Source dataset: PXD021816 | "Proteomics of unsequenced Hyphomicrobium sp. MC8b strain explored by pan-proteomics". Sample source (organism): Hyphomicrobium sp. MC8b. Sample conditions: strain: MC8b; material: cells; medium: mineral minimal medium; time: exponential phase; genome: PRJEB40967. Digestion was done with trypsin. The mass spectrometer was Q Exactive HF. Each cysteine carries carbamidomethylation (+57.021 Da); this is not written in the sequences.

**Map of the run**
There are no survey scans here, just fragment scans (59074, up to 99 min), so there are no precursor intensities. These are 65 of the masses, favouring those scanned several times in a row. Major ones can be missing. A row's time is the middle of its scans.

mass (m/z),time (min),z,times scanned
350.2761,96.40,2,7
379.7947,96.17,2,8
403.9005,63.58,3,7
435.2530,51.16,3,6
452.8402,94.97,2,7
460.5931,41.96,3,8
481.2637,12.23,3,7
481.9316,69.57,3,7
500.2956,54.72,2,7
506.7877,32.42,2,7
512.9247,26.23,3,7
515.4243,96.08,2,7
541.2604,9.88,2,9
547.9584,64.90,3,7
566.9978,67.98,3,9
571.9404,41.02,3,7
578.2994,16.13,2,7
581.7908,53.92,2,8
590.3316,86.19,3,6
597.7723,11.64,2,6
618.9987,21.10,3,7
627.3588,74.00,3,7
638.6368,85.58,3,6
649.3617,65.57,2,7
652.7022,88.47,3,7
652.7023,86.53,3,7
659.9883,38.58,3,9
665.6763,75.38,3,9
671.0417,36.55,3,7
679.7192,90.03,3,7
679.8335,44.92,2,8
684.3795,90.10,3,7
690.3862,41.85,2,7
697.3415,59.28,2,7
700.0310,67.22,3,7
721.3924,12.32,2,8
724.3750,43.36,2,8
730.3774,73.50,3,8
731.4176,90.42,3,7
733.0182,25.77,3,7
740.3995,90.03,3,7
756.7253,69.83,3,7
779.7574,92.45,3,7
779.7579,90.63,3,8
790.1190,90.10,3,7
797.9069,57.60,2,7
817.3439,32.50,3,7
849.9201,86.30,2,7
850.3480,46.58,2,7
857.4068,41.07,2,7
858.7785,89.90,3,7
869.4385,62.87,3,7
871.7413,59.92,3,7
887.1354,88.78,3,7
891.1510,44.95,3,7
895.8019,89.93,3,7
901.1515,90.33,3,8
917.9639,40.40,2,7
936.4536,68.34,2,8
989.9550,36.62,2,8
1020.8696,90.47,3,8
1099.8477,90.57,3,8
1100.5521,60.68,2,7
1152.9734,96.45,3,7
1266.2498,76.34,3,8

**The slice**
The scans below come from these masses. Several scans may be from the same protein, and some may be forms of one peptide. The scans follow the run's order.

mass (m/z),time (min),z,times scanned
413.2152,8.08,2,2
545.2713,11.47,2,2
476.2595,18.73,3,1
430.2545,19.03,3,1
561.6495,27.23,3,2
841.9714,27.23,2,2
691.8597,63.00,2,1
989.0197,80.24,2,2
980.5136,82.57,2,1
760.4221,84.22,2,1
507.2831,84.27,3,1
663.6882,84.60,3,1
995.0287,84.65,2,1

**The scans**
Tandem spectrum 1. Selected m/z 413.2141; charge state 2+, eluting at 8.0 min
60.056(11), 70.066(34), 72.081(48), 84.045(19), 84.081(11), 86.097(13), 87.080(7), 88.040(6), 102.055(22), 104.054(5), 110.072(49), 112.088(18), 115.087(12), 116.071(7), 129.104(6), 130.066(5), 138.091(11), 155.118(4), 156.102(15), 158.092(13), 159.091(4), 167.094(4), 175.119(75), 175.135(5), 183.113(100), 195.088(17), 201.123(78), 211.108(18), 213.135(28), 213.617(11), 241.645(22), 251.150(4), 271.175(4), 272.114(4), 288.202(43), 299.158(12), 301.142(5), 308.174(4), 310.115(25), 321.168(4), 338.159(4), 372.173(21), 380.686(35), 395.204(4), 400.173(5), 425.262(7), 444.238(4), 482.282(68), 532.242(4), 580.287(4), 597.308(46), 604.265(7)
Assigned peaks:
y1	175.119
y2	288.202
y3	425.262
y4	482.282
y4(2+)	241.645
y5	597.308
y5(2+)	299.158
y1-NH3	158.092
y2-NH3	271.175
y5-NH3	580.287
b2-H2O	211.108
a1	102.055
a2	201.123
int(GH-CO)	167.094
int(GH)	195.088
int(HI)	251.150
int(GHI)	308.174
int(DGH)	310.115
imm. V	72.081
imm. E-H2O	84.045
imm. L/I	86.097
imm. D	88.040
imm. H	110.072
imm. R-NH3	112.088
Possible identities:
1. EVDGHIR (90%)
Source protein: Ribosome hibernation promoting factor (hpf, A0A1I7MU95, Hyphomicrobium facile)

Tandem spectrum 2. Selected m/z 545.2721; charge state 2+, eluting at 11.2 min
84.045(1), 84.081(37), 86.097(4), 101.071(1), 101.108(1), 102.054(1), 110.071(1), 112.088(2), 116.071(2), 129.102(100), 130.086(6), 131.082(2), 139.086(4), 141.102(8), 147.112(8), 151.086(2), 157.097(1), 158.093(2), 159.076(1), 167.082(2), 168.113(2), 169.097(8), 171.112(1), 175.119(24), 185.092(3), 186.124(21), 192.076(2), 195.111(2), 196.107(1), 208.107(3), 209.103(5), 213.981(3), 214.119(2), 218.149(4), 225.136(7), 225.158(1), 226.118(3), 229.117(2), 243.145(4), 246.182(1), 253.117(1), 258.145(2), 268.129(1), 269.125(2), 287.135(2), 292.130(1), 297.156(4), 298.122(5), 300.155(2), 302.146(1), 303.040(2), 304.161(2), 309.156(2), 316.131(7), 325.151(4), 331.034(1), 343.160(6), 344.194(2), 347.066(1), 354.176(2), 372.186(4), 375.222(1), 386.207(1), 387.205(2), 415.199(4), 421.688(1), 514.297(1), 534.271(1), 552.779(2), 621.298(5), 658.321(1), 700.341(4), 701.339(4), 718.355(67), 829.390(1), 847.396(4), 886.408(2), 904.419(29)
Assigned peaks:
y1	175.119
y2	304.161
y4	534.271
y5	621.298
y6	718.355
y7	847.396
y8	904.419
b2	186.124
b3	243.145
b4	372.186
y1-NH3	158.093
y2-NH3	287.135
y3-NH3	386.207
y5-H2O(2+)	302.146
y6-H2O	700.341
y7-H2O	829.390
y7-H2O(2+)	415.199
y8-H2O	886.408
b2-H2O	168.113
b2-NH3	169.097
b3-H2O	225.136
b3-NH3	226.118
b4-H2O	354.176
a4	344.194
int(PS-CO)	157.097
int(PS-H2O)	167.082
int(PS)	185.092
int(VE)	229.117
int(PSM-H2O)	298.122
int(PSM)	316.131
imm. E-H2O	84.045
imm. K-NH3	84.081
imm. K	101.108
imm. E	102.054
imm. R-NH3	112.088
Possible identities:
1. GKGEPSMVER (99%)
Source protein: Helicase HerA-like C-terminal domain-containing protein (SAMN04488557_0730, A0A1I7MY10, Hyphomicrobium facile)

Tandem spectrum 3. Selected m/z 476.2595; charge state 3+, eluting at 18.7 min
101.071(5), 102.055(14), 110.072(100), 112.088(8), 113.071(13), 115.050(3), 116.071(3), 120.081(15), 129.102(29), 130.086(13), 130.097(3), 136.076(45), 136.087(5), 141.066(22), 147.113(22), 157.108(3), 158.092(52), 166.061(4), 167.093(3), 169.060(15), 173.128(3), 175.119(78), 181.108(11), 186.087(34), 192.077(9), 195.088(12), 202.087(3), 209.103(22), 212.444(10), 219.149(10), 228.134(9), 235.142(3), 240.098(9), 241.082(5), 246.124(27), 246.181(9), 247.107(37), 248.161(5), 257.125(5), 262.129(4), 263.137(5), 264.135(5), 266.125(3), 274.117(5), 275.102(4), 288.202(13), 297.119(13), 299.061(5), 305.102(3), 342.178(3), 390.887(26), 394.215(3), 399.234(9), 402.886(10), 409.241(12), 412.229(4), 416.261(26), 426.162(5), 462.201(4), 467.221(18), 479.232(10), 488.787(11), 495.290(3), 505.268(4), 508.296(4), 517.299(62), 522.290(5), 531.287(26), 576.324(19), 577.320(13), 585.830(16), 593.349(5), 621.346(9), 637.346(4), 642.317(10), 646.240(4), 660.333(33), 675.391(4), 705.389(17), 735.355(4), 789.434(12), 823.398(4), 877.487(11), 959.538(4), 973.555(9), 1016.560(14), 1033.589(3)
Assigned peaks:
y1	175.119
y4	593.349
y8(2+)	488.787
y9	1033.589
y9(2+)	517.299
y10(2+)	585.830
y10(3+)	390.887
y11(2+)	621.346
b2	186.087
b3	257.125
b8	735.355
y1-H2O	157.108
y4-NH3	576.324
y5-NH3	675.391
y6-NH3	789.434
y8-NH3	959.538
y9-NH3	1016.560
y10-NH3(2+)	577.320
b2-NH3	169.060
b3-NH3	240.098
a2	158.092
int(GG)	115.050
int(HG-CO)	167.093
int(AH-CO)	181.108
int(HG)	195.088
int(AH)	209.103
int(LN)	228.134
int(VY-CO)	235.142
int(VY)	263.137
int(AHG)	266.125
int(GGLN)	342.178
imm. H	110.072
imm. R-NH3	112.088
imm. Y	136.076
Possible identities:
1. NAAHGGLNVVYRR (99%)
Source protein: Ribosome hibernation promoting factor (hpf, A0A1I7MU95, Hyphomicrobium facile)

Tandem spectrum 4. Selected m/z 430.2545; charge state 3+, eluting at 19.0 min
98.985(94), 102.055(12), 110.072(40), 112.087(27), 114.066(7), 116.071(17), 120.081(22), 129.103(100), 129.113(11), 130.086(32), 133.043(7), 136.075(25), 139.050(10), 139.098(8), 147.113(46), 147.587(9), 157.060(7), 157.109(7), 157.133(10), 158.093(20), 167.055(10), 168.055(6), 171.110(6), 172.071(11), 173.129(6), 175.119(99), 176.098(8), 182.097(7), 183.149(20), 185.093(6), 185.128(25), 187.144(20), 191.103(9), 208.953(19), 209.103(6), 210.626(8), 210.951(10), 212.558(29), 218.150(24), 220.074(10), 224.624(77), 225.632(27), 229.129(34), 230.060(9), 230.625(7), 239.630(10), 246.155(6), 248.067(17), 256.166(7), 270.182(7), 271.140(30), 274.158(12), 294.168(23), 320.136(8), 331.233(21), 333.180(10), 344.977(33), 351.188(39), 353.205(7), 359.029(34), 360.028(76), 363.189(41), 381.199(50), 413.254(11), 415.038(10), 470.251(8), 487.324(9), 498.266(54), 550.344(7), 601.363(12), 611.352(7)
Assigned peaks:
y1	147.113
y2	218.150
y3	331.233
y5	487.324
y6	601.363
b2	294.168
b2(2+)	147.587
b3	381.199
b3(2+)	191.103
b4(2+)	239.630
y1-H2O	129.103
y1-NH3	130.086
b3-H2O	363.189
b3-H2O(2+)	182.097
b4-H2O(2+)	230.625
a1	129.113
a3	353.205
int(GVL)	270.182
int(NGV)	271.140
imm. H	110.072
imm. R-NH3	112.087
Possible identities:
1. RHSPPLNGVLAK (99%)
Source protein: 23S rRNA (Guanosine2251-2'-O)-methyltransferase (SAMN04488557_3805, A0A1I7NVV4, Hyphomicrobium facile)

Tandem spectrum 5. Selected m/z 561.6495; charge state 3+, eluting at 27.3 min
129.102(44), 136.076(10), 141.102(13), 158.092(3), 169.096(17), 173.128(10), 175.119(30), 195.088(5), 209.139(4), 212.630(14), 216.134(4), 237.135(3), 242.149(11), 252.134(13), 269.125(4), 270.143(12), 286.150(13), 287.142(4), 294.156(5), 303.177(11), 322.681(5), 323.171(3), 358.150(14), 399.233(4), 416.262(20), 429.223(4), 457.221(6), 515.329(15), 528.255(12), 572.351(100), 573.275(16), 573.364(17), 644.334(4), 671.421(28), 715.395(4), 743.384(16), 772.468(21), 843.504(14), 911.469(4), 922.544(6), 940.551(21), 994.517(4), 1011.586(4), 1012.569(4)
Assigned peaks:
y1	175.119
y2	303.177
y3	416.262
y4	515.329
y5	572.351
y6	671.421
y7	772.468
y8	843.504
y9	940.551
y10	1011.586
b2	216.134
b5	573.275
b5(2+)	287.142
b7	743.384
b9	911.469
y1-NH3	158.092
y2-NH3	286.150
y3-NH3	399.233
y9-H2O	922.544
b10-H2O	994.517
int(AP-CO)	141.102
int(AP)	169.096
int(GH)	195.088
int(HV-CO)	209.139
int(HV)	237.135
int(IQ)	242.149
int(PAT-H2O)	252.134
int(PAT)	270.143
int(GHV)	294.156
int(YGH)	358.150
int(YGHV)	457.221
imm. Y	136.076
Possible identities:
1. SKYGHVAPATVGVIQR (98%)
Source protein: Helicase HerA-like C-terminal domain-containing protein (SAMN04488557_0730, A0A1I7MY10, Hyphomicrobium facile)

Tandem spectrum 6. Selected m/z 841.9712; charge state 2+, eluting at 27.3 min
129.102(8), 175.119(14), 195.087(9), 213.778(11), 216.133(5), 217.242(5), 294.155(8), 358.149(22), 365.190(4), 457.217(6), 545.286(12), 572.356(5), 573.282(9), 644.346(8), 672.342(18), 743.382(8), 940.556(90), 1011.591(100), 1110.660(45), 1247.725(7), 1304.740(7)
Same neutral mass as scan 5, in a different charge state and at about the same time. Recurring here: scan 5's b2, b5, b7, y1, y5, y9 and y10.
Assigned peaks:
y1	175.119
y5	572.356
y9	940.556
y10	1011.591
y11	1110.660
y12	1247.725
y13	1304.740
b2	216.133
b5	573.282
b6	672.342
b7	743.382
a5	545.286
a6	644.346
int(GH)	195.087
int(GHV)	294.155
int(YGH)	358.149
int(GHVA)	365.190
int(YGHV)	457.217
Possible identities:
1. SKYGHVAPATVGVIQR (99%)
Source protein: Helicase HerA-like C-terminal domain-containing protein (SAMN04488557_0730, A0A1I7MY10, Hyphomicrobium facile)

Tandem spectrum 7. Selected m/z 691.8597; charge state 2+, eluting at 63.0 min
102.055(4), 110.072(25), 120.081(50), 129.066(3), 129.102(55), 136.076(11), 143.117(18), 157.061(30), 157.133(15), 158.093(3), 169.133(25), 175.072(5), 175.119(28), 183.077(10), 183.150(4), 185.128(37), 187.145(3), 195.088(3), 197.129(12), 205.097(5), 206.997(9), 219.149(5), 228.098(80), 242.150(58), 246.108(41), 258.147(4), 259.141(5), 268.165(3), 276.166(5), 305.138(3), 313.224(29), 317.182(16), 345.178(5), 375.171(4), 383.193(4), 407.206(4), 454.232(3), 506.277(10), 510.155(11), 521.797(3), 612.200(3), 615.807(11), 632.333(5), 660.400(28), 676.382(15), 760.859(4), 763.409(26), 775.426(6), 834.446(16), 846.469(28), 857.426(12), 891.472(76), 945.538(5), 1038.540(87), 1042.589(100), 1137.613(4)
Assigned peaks:
y1	175.119
y2	276.166
y3	407.206
y4	506.277
y6	676.382
y7	763.409
y8	834.446
y9	891.472
y10	1038.540
y11	1137.613
b2	175.072
b3	246.108
b4	345.178
y1-NH3	158.093
y2-NH3	259.141
b2-H2O	157.061
b3-H2O	228.098
a4	317.182
int(GA)	129.066
int(FG)	205.097
int(SAV)	258.147
imm. F	120.081
Possible identities:
1. SSAVFGASGLVMTR (99%)
Source protein: 23S rRNA (Guanosine2251-2'-O)-methyltransferase (SAMN04488557_3805, A0A1I7NVV4, Hyphomicrobium facile)

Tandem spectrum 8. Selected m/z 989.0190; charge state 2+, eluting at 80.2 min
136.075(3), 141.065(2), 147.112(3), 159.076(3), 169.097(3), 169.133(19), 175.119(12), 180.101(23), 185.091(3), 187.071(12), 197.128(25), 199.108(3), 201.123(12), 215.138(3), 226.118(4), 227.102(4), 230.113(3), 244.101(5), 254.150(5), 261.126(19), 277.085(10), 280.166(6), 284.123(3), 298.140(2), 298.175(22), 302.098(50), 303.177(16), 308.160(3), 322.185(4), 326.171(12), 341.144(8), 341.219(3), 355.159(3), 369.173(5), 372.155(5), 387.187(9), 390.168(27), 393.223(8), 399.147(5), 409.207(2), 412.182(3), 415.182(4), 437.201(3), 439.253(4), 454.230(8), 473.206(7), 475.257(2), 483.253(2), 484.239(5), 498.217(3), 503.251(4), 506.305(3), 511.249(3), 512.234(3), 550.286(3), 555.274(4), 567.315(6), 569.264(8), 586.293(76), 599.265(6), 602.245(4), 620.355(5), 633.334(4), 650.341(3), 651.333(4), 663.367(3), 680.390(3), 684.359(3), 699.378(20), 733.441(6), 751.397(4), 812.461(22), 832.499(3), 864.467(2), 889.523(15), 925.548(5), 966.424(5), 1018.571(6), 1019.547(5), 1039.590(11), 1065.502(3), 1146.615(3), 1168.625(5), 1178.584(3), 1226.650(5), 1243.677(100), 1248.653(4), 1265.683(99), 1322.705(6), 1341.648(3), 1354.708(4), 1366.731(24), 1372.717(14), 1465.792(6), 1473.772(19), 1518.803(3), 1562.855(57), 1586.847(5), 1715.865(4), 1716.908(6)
Assigned peaks:
y1	175.119
y2	322.185
y3	393.223
y4	506.305
y5	620.355
y6	733.441
y7	832.499
y8	889.523
y9	1018.571
y10	1146.615
y11	1243.677
y12	1372.717
y13	1473.772
y14	1586.847
b2	261.126
b3	390.168
b4	503.251
y11-NH3	1226.650
y12-H2O	1354.708
b2-CH4SO	197.128
b3-CH4SO	326.171
b3-H2O	372.155
b4-CH4SO	439.253
b5-H2O	586.293
a4	475.257
int(LNI)	341.219
int(EPQ)	355.159
int(PQEG)	412.182
int(PQEGV)	511.249
Possible identities:
1. LM[+15.9949]ELTEPQEGVLNIAFR at M+1 (99%)
Source protein: Helicase HerA-like C-terminal domain-containing protein (SAMN04488557_0730, A0A1I7MY10, Hyphomicrobium facile)

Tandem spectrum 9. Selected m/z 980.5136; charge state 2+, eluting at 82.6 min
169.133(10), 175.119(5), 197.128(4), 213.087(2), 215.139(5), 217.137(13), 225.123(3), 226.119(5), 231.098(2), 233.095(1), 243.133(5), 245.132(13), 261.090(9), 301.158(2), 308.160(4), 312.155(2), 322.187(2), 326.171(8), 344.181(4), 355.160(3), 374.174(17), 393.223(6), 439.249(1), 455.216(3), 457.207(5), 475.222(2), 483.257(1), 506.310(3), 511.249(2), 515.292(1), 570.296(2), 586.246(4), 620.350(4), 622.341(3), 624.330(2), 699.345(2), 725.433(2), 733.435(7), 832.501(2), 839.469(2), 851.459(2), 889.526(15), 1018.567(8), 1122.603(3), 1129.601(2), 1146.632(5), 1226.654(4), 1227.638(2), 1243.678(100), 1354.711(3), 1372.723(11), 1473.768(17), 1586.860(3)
Assigned peaks:
y1	175.119
y2	322.187
y3	393.223
y4	506.310
y5	620.350
y6	733.435
y7	832.501
y8	889.526
y9	1018.567
y10	1146.632
y11	1243.678
y11(2+)	622.341
y12	1372.723
y13	1473.768
y14	1586.860
b2	245.132
b3	374.174
y10-NH3	1129.601
y11-NH3	1226.654
y12-H2O	1354.711
b5-H2O	570.296
b6-H2O	699.345
a2	217.137
int(LT-H2O)	197.128
int(TE-H2O)	213.087
int(LT)	215.139
int(EL-H2O)	225.123
int(PQ)	226.119
int(TE)	231.098
int(ME-CO)	233.095
int(EL)	243.133
int(ME)	261.090
int(ELT-H2O)	326.171
int(ELT)	344.181
int(EPQ)	355.160
int(MELT)	475.222
int(PQEGV)	511.249
int(PQEGVL)	624.330
Possible identities:
1. LMELTEPQEGVLNIAFR (99%)
Source protein: Helicase HerA-like C-terminal domain-containing protein (SAMN04488557_0730, A0A1I7MY10, Hyphomicrobium facile)

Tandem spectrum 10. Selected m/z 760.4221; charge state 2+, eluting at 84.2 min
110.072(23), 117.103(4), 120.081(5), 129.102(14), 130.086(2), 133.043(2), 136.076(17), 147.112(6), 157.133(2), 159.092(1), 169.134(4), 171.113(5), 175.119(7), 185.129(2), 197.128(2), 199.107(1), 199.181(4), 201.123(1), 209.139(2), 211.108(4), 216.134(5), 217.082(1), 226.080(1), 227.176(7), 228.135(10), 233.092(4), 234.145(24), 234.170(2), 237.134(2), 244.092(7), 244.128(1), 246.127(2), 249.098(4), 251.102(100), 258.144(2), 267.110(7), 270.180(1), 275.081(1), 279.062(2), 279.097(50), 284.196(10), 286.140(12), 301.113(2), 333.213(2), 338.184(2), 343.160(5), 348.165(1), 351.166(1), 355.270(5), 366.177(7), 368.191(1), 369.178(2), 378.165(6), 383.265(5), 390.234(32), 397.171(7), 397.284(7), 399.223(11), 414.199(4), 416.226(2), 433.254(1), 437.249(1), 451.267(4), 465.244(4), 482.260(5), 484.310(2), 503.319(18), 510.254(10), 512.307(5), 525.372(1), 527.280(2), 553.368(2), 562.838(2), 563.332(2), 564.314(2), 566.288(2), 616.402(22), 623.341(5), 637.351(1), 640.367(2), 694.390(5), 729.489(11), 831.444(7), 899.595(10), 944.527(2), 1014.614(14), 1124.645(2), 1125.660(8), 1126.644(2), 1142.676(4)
Assigned peaks:
y1	147.112
y2	234.145
y3	333.213
y4	390.234
y5	503.319
y6	616.402
y7	729.489
y9	899.595
y10	1014.614
y11	1142.676
b2	279.097
b3	378.165
y1-H2O	129.102
y1-NH3	130.086
y2-H2O	216.134
y11-NH3	1125.660
y11-H2O(2+)	562.838
y11-NH3(2+)	563.332
y13-NH3(2+)	694.390
a2	251.102
int(GL)	171.113
int(LI-CO)	199.181
int(LI)	227.176
int(VQ)	228.135
int(QD)	244.092
int(GVS)	244.128
int(IGV)	270.180
int(GLI)	284.196
int(DGL)	286.140
int(QDG)	301.113
int(VQD)	343.160
int(LIGV)	383.265
int(GLIL)	397.284
int(DGLI)	399.223
int(QDGL)	414.199
imm. Y	136.076
Possible identities:
1. DYVQDGLILIGVSK (99%)
Source protein: Helicase HerA-like C-terminal domain-containing protein (SAMN04488557_0730, A0A1I7MY10, Hyphomicrobium facile)

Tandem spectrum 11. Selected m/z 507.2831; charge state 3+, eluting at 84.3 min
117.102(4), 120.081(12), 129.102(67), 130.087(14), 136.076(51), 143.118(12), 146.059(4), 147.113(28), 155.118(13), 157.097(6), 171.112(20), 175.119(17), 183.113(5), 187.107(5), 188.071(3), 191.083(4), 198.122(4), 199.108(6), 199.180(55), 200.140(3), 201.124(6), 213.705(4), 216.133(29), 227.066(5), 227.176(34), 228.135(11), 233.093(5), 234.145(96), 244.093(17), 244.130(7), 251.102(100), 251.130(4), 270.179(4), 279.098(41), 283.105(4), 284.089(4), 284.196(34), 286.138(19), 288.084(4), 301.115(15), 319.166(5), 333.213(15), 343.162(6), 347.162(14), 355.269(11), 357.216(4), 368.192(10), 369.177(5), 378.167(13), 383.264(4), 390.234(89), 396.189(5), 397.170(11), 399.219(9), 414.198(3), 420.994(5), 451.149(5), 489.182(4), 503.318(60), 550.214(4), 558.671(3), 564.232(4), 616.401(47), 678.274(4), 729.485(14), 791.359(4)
Same neutral mass as scan 10, at another charge and at about the same time. Shared peaks include scan 10's b3, y1, y2, y3, y4, y5, y6 and y7.
Assigned peaks:
y1	147.113
y2	234.145
y3	333.213
y4	390.234
y5	503.318
y6	616.401
y7	729.485
b2	279.098
b3	378.167
b6	678.274
b7	791.359
y1-H2O	129.102
y1-NH3	130.087
y2-H2O	216.133
y4-NH3(2+)	187.107
a2	251.102
int(GL-CO)	143.118
int(GV)	157.097
int(GL)	171.112
int(LI-CO)	199.180
int(VQ-CO)	200.140
int(LI)	227.176
int(VQ)	228.135
int(QD)	244.093
int(GVS)	244.130
int(IGV)	270.179
int(GLI)	284.196
int(DGL)	286.138
int(QDG)	301.115
int(VQD)	343.162
int(IGVS)	357.216
int(LIGV)	383.264
int(QDGL)	414.198
imm. Y	136.076
Possible identities:
1. DYVQDGLILIGVSK (99%)
Source protein: Helicase HerA-like C-terminal domain-containing protein (SAMN04488557_0730, A0A1I7MY10, Hyphomicrobium facile)

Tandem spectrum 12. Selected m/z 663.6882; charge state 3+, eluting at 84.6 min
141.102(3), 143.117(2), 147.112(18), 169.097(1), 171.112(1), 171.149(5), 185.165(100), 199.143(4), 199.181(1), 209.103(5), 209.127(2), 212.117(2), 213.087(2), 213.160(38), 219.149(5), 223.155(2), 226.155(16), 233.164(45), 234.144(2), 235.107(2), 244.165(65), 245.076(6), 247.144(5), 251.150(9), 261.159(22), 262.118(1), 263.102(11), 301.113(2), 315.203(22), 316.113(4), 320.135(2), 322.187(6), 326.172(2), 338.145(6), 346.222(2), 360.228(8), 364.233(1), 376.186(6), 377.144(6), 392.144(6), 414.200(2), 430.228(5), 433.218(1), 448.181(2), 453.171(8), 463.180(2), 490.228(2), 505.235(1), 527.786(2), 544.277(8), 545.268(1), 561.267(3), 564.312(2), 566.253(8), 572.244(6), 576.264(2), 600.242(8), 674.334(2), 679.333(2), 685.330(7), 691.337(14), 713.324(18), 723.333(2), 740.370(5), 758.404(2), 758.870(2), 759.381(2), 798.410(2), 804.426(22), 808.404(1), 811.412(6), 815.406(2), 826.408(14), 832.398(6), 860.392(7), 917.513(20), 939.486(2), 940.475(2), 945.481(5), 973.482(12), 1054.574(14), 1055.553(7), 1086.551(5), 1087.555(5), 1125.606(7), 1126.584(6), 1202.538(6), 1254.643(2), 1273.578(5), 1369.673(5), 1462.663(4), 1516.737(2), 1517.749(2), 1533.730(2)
Assigned peaks:
y1	147.112
y2	244.165
y3	315.203
y4	430.228
y5	544.277
y6	691.337
y7	804.426
y8	917.513
y9	1054.574
y9(2+)	527.786
y10	1125.606
y11	1254.643
y12	1369.673
y12(2+)	685.330
y13	1516.737
y13(2+)	758.870
y14(2+)	815.406
b2	213.160
b3	360.228
y2-H2O	226.155
a2	185.165
int(AP-CO)	141.102
int(AP)	169.097
int(AH)	209.103
int(VF-CO)	219.149
int(HL-CO)	223.155
int(FL-CO)	233.164
int(FD-CO)	235.107
int(DE)	245.076
int(VF)	247.144
int(HL)	251.150
int(FL)	261.159
int(FN)	262.118
int(FD)	263.102
int(NDA)	301.113
int(DEA)	316.113
int(EAH-H2O)	320.135
int(AHL)	322.187
int(EAH)	338.145
int(HLL)	364.233
int(LFD)	376.186
int(FND)	377.144
int(FDE)	392.144
int(FNDA)	448.181
int(DEAH)	453.171
int(FDEA)	463.180
int(LFND)	490.228
y13 isotope	1517.749
Possible identities:
1. LVFLFDEAHLLFNDAPK (99%)
Source protein: Helicase HerA-like C-terminal domain-containing protein (SAMN04488557_0730, A0A1I7MY10, Hyphomicrobium facile)

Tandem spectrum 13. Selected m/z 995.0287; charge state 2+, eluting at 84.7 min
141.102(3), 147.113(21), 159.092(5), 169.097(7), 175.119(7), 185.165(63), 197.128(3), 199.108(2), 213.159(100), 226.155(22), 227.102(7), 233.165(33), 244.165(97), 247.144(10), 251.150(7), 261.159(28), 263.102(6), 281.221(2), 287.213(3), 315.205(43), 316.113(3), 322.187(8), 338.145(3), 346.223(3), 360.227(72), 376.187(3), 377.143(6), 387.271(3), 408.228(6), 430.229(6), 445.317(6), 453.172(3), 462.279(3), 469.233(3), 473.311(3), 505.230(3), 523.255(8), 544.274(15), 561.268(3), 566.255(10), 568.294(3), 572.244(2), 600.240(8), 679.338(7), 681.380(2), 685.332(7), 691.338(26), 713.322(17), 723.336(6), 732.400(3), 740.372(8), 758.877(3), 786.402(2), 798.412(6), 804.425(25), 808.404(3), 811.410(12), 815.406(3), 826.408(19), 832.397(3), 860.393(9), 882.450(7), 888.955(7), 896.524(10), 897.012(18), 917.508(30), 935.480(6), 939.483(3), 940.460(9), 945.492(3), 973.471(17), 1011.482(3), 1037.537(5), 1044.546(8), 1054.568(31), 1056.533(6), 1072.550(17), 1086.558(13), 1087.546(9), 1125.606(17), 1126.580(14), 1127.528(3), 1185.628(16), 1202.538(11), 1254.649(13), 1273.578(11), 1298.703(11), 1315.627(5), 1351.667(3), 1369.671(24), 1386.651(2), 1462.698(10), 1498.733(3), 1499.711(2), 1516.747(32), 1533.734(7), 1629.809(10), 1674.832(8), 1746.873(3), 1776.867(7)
The same neutral mass as scan 12, at another charge and at about the same time. Recurring here: scan 12's y9, y10, y11, y12, y12(2+), y13, y13(2+) and y14(2+).
Assigned peaks:
y1	147.113
y2	244.165
y3	315.205
y4	430.229
y5	544.274
y6	691.338
y7	804.425
y8	917.508
y9	1054.568
y10	1125.606
y11	1254.649
y12	1369.671
y12(2+)	685.332
y13	1516.747
y13(2+)	758.877
y14	1629.809
y14(2+)	815.406
y15	1776.867
y15(2+)	888.955
b2	213.159
b3	360.227
b4	473.311
b8	935.480
b9	1072.550
b10	1185.628
b11	1298.703
b14	1674.832
y2-H2O	226.155
y7-H2O	786.402
y9-NH3	1037.537
y12-H2O	1351.667
y13-H2O	1498.733
y13-NH3	1499.711
a2	185.165
a4	445.317
a9	1044.546
int(AP-CO)	141.102
int(AP)	169.097
int(FL-CO)	233.165
int(VF)	247.144
int(HL)	251.150
int(FL)	261.159
int(FD)	263.102
int(DEA)	316.113
int(AHL)	322.187
int(EAH)	338.145
int(LFD)	376.187
int(FND)	377.143
int(FLF)	408.228
int(DEAH)	453.172
int(LFDE)	505.230
int(FLFD)	523.255
Possible identities:
1. LVFLFDEAHLLFNDAPK (99%)
Source protein: Helicase HerA-like C-terminal domain-containing protein (SAMN04488557_0730, A0A1I7MY10, Hyphomicrobium facile)

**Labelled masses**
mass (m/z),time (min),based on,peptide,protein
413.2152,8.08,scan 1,EVDGHIR,hpf
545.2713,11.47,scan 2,GKGEPSMVER,Helicase HerA-like C-terminal domain-containing protein (A0A1I7MY10)
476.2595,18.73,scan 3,NAAHGGLNVVYRR,hpf
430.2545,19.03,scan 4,RHSPPLNGVLAK,23S rRNA (Guanosine2251-2'-O)-methyltransferase (A0A1I7NVV4)
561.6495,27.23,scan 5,SKYGHVAPATVGVIQR,Helicase HerA-like C-terminal domain-containing protein (A0A1I7MY10)
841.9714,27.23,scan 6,SKYGHVAPATVGVIQR,Helicase HerA-like C-terminal domain-containing protein (A0A1I7MY10)
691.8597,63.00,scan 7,SSAVFGASGLVMTR,23S rRNA (Guanosine2251-2'-O)-methyltransferase (A0A1I7NVV4)
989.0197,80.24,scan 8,LM[+15.9949]ELTEPQEGVLNIAFR at M+1,Helicase HerA-like C-terminal domain-containing protein (A0A1I7MY10)
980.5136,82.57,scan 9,LMELTEPQEGVLNIAFR,Helicase HerA-like C-terminal domain-containing protein (A0A1I7MY10)
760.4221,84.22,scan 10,DYVQDGLILIGVSK,Helicase HerA-like C-terminal domain-containing protein (A0A1I7MY10)
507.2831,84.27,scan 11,DYVQDGLILIGVSK,Helicase HerA-like C-terminal domain-containing protein (A0A1I7MY10)
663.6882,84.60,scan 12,LVFLFDEAHLLFNDAPK,Helicase HerA-like C-terminal domain-containing protein (A0A1I7MY10)
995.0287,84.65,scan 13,LVFLFDEAHLLFNDAPK,Helicase HerA-like C-terminal domain-containing protein (A0A1I7MY10)

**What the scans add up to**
- Scans 1 and 3: 2 peptides of Ribosome hibernation promoting factor (hpf, A0A1I7MU95, Hyphomicrobium facile). These scans cover residues 35-41 and 166-178 of its 206 residues.
- Scans 2, 5, 6, 8, 9, 10, 11, 12 and 13: 5 peptides of Helicase HerA-like C-terminal domain-containing protein (SAMN04488557_0730, A0A1I7MY10, Hyphomicrobium facile). These scans cover residues 19-32, 148-164, 201-216, 292-308 and 399-408 of its 478 residues.
- Scans 4 and 7: 2 peptides of 23S rRNA (Guanosine2251-2'-O)-methyltransferase (SAMN04488557_3805, A0A1I7NVV4, Hyphomicrobium facile). These scans cover residues 213-238 of its 342 residues.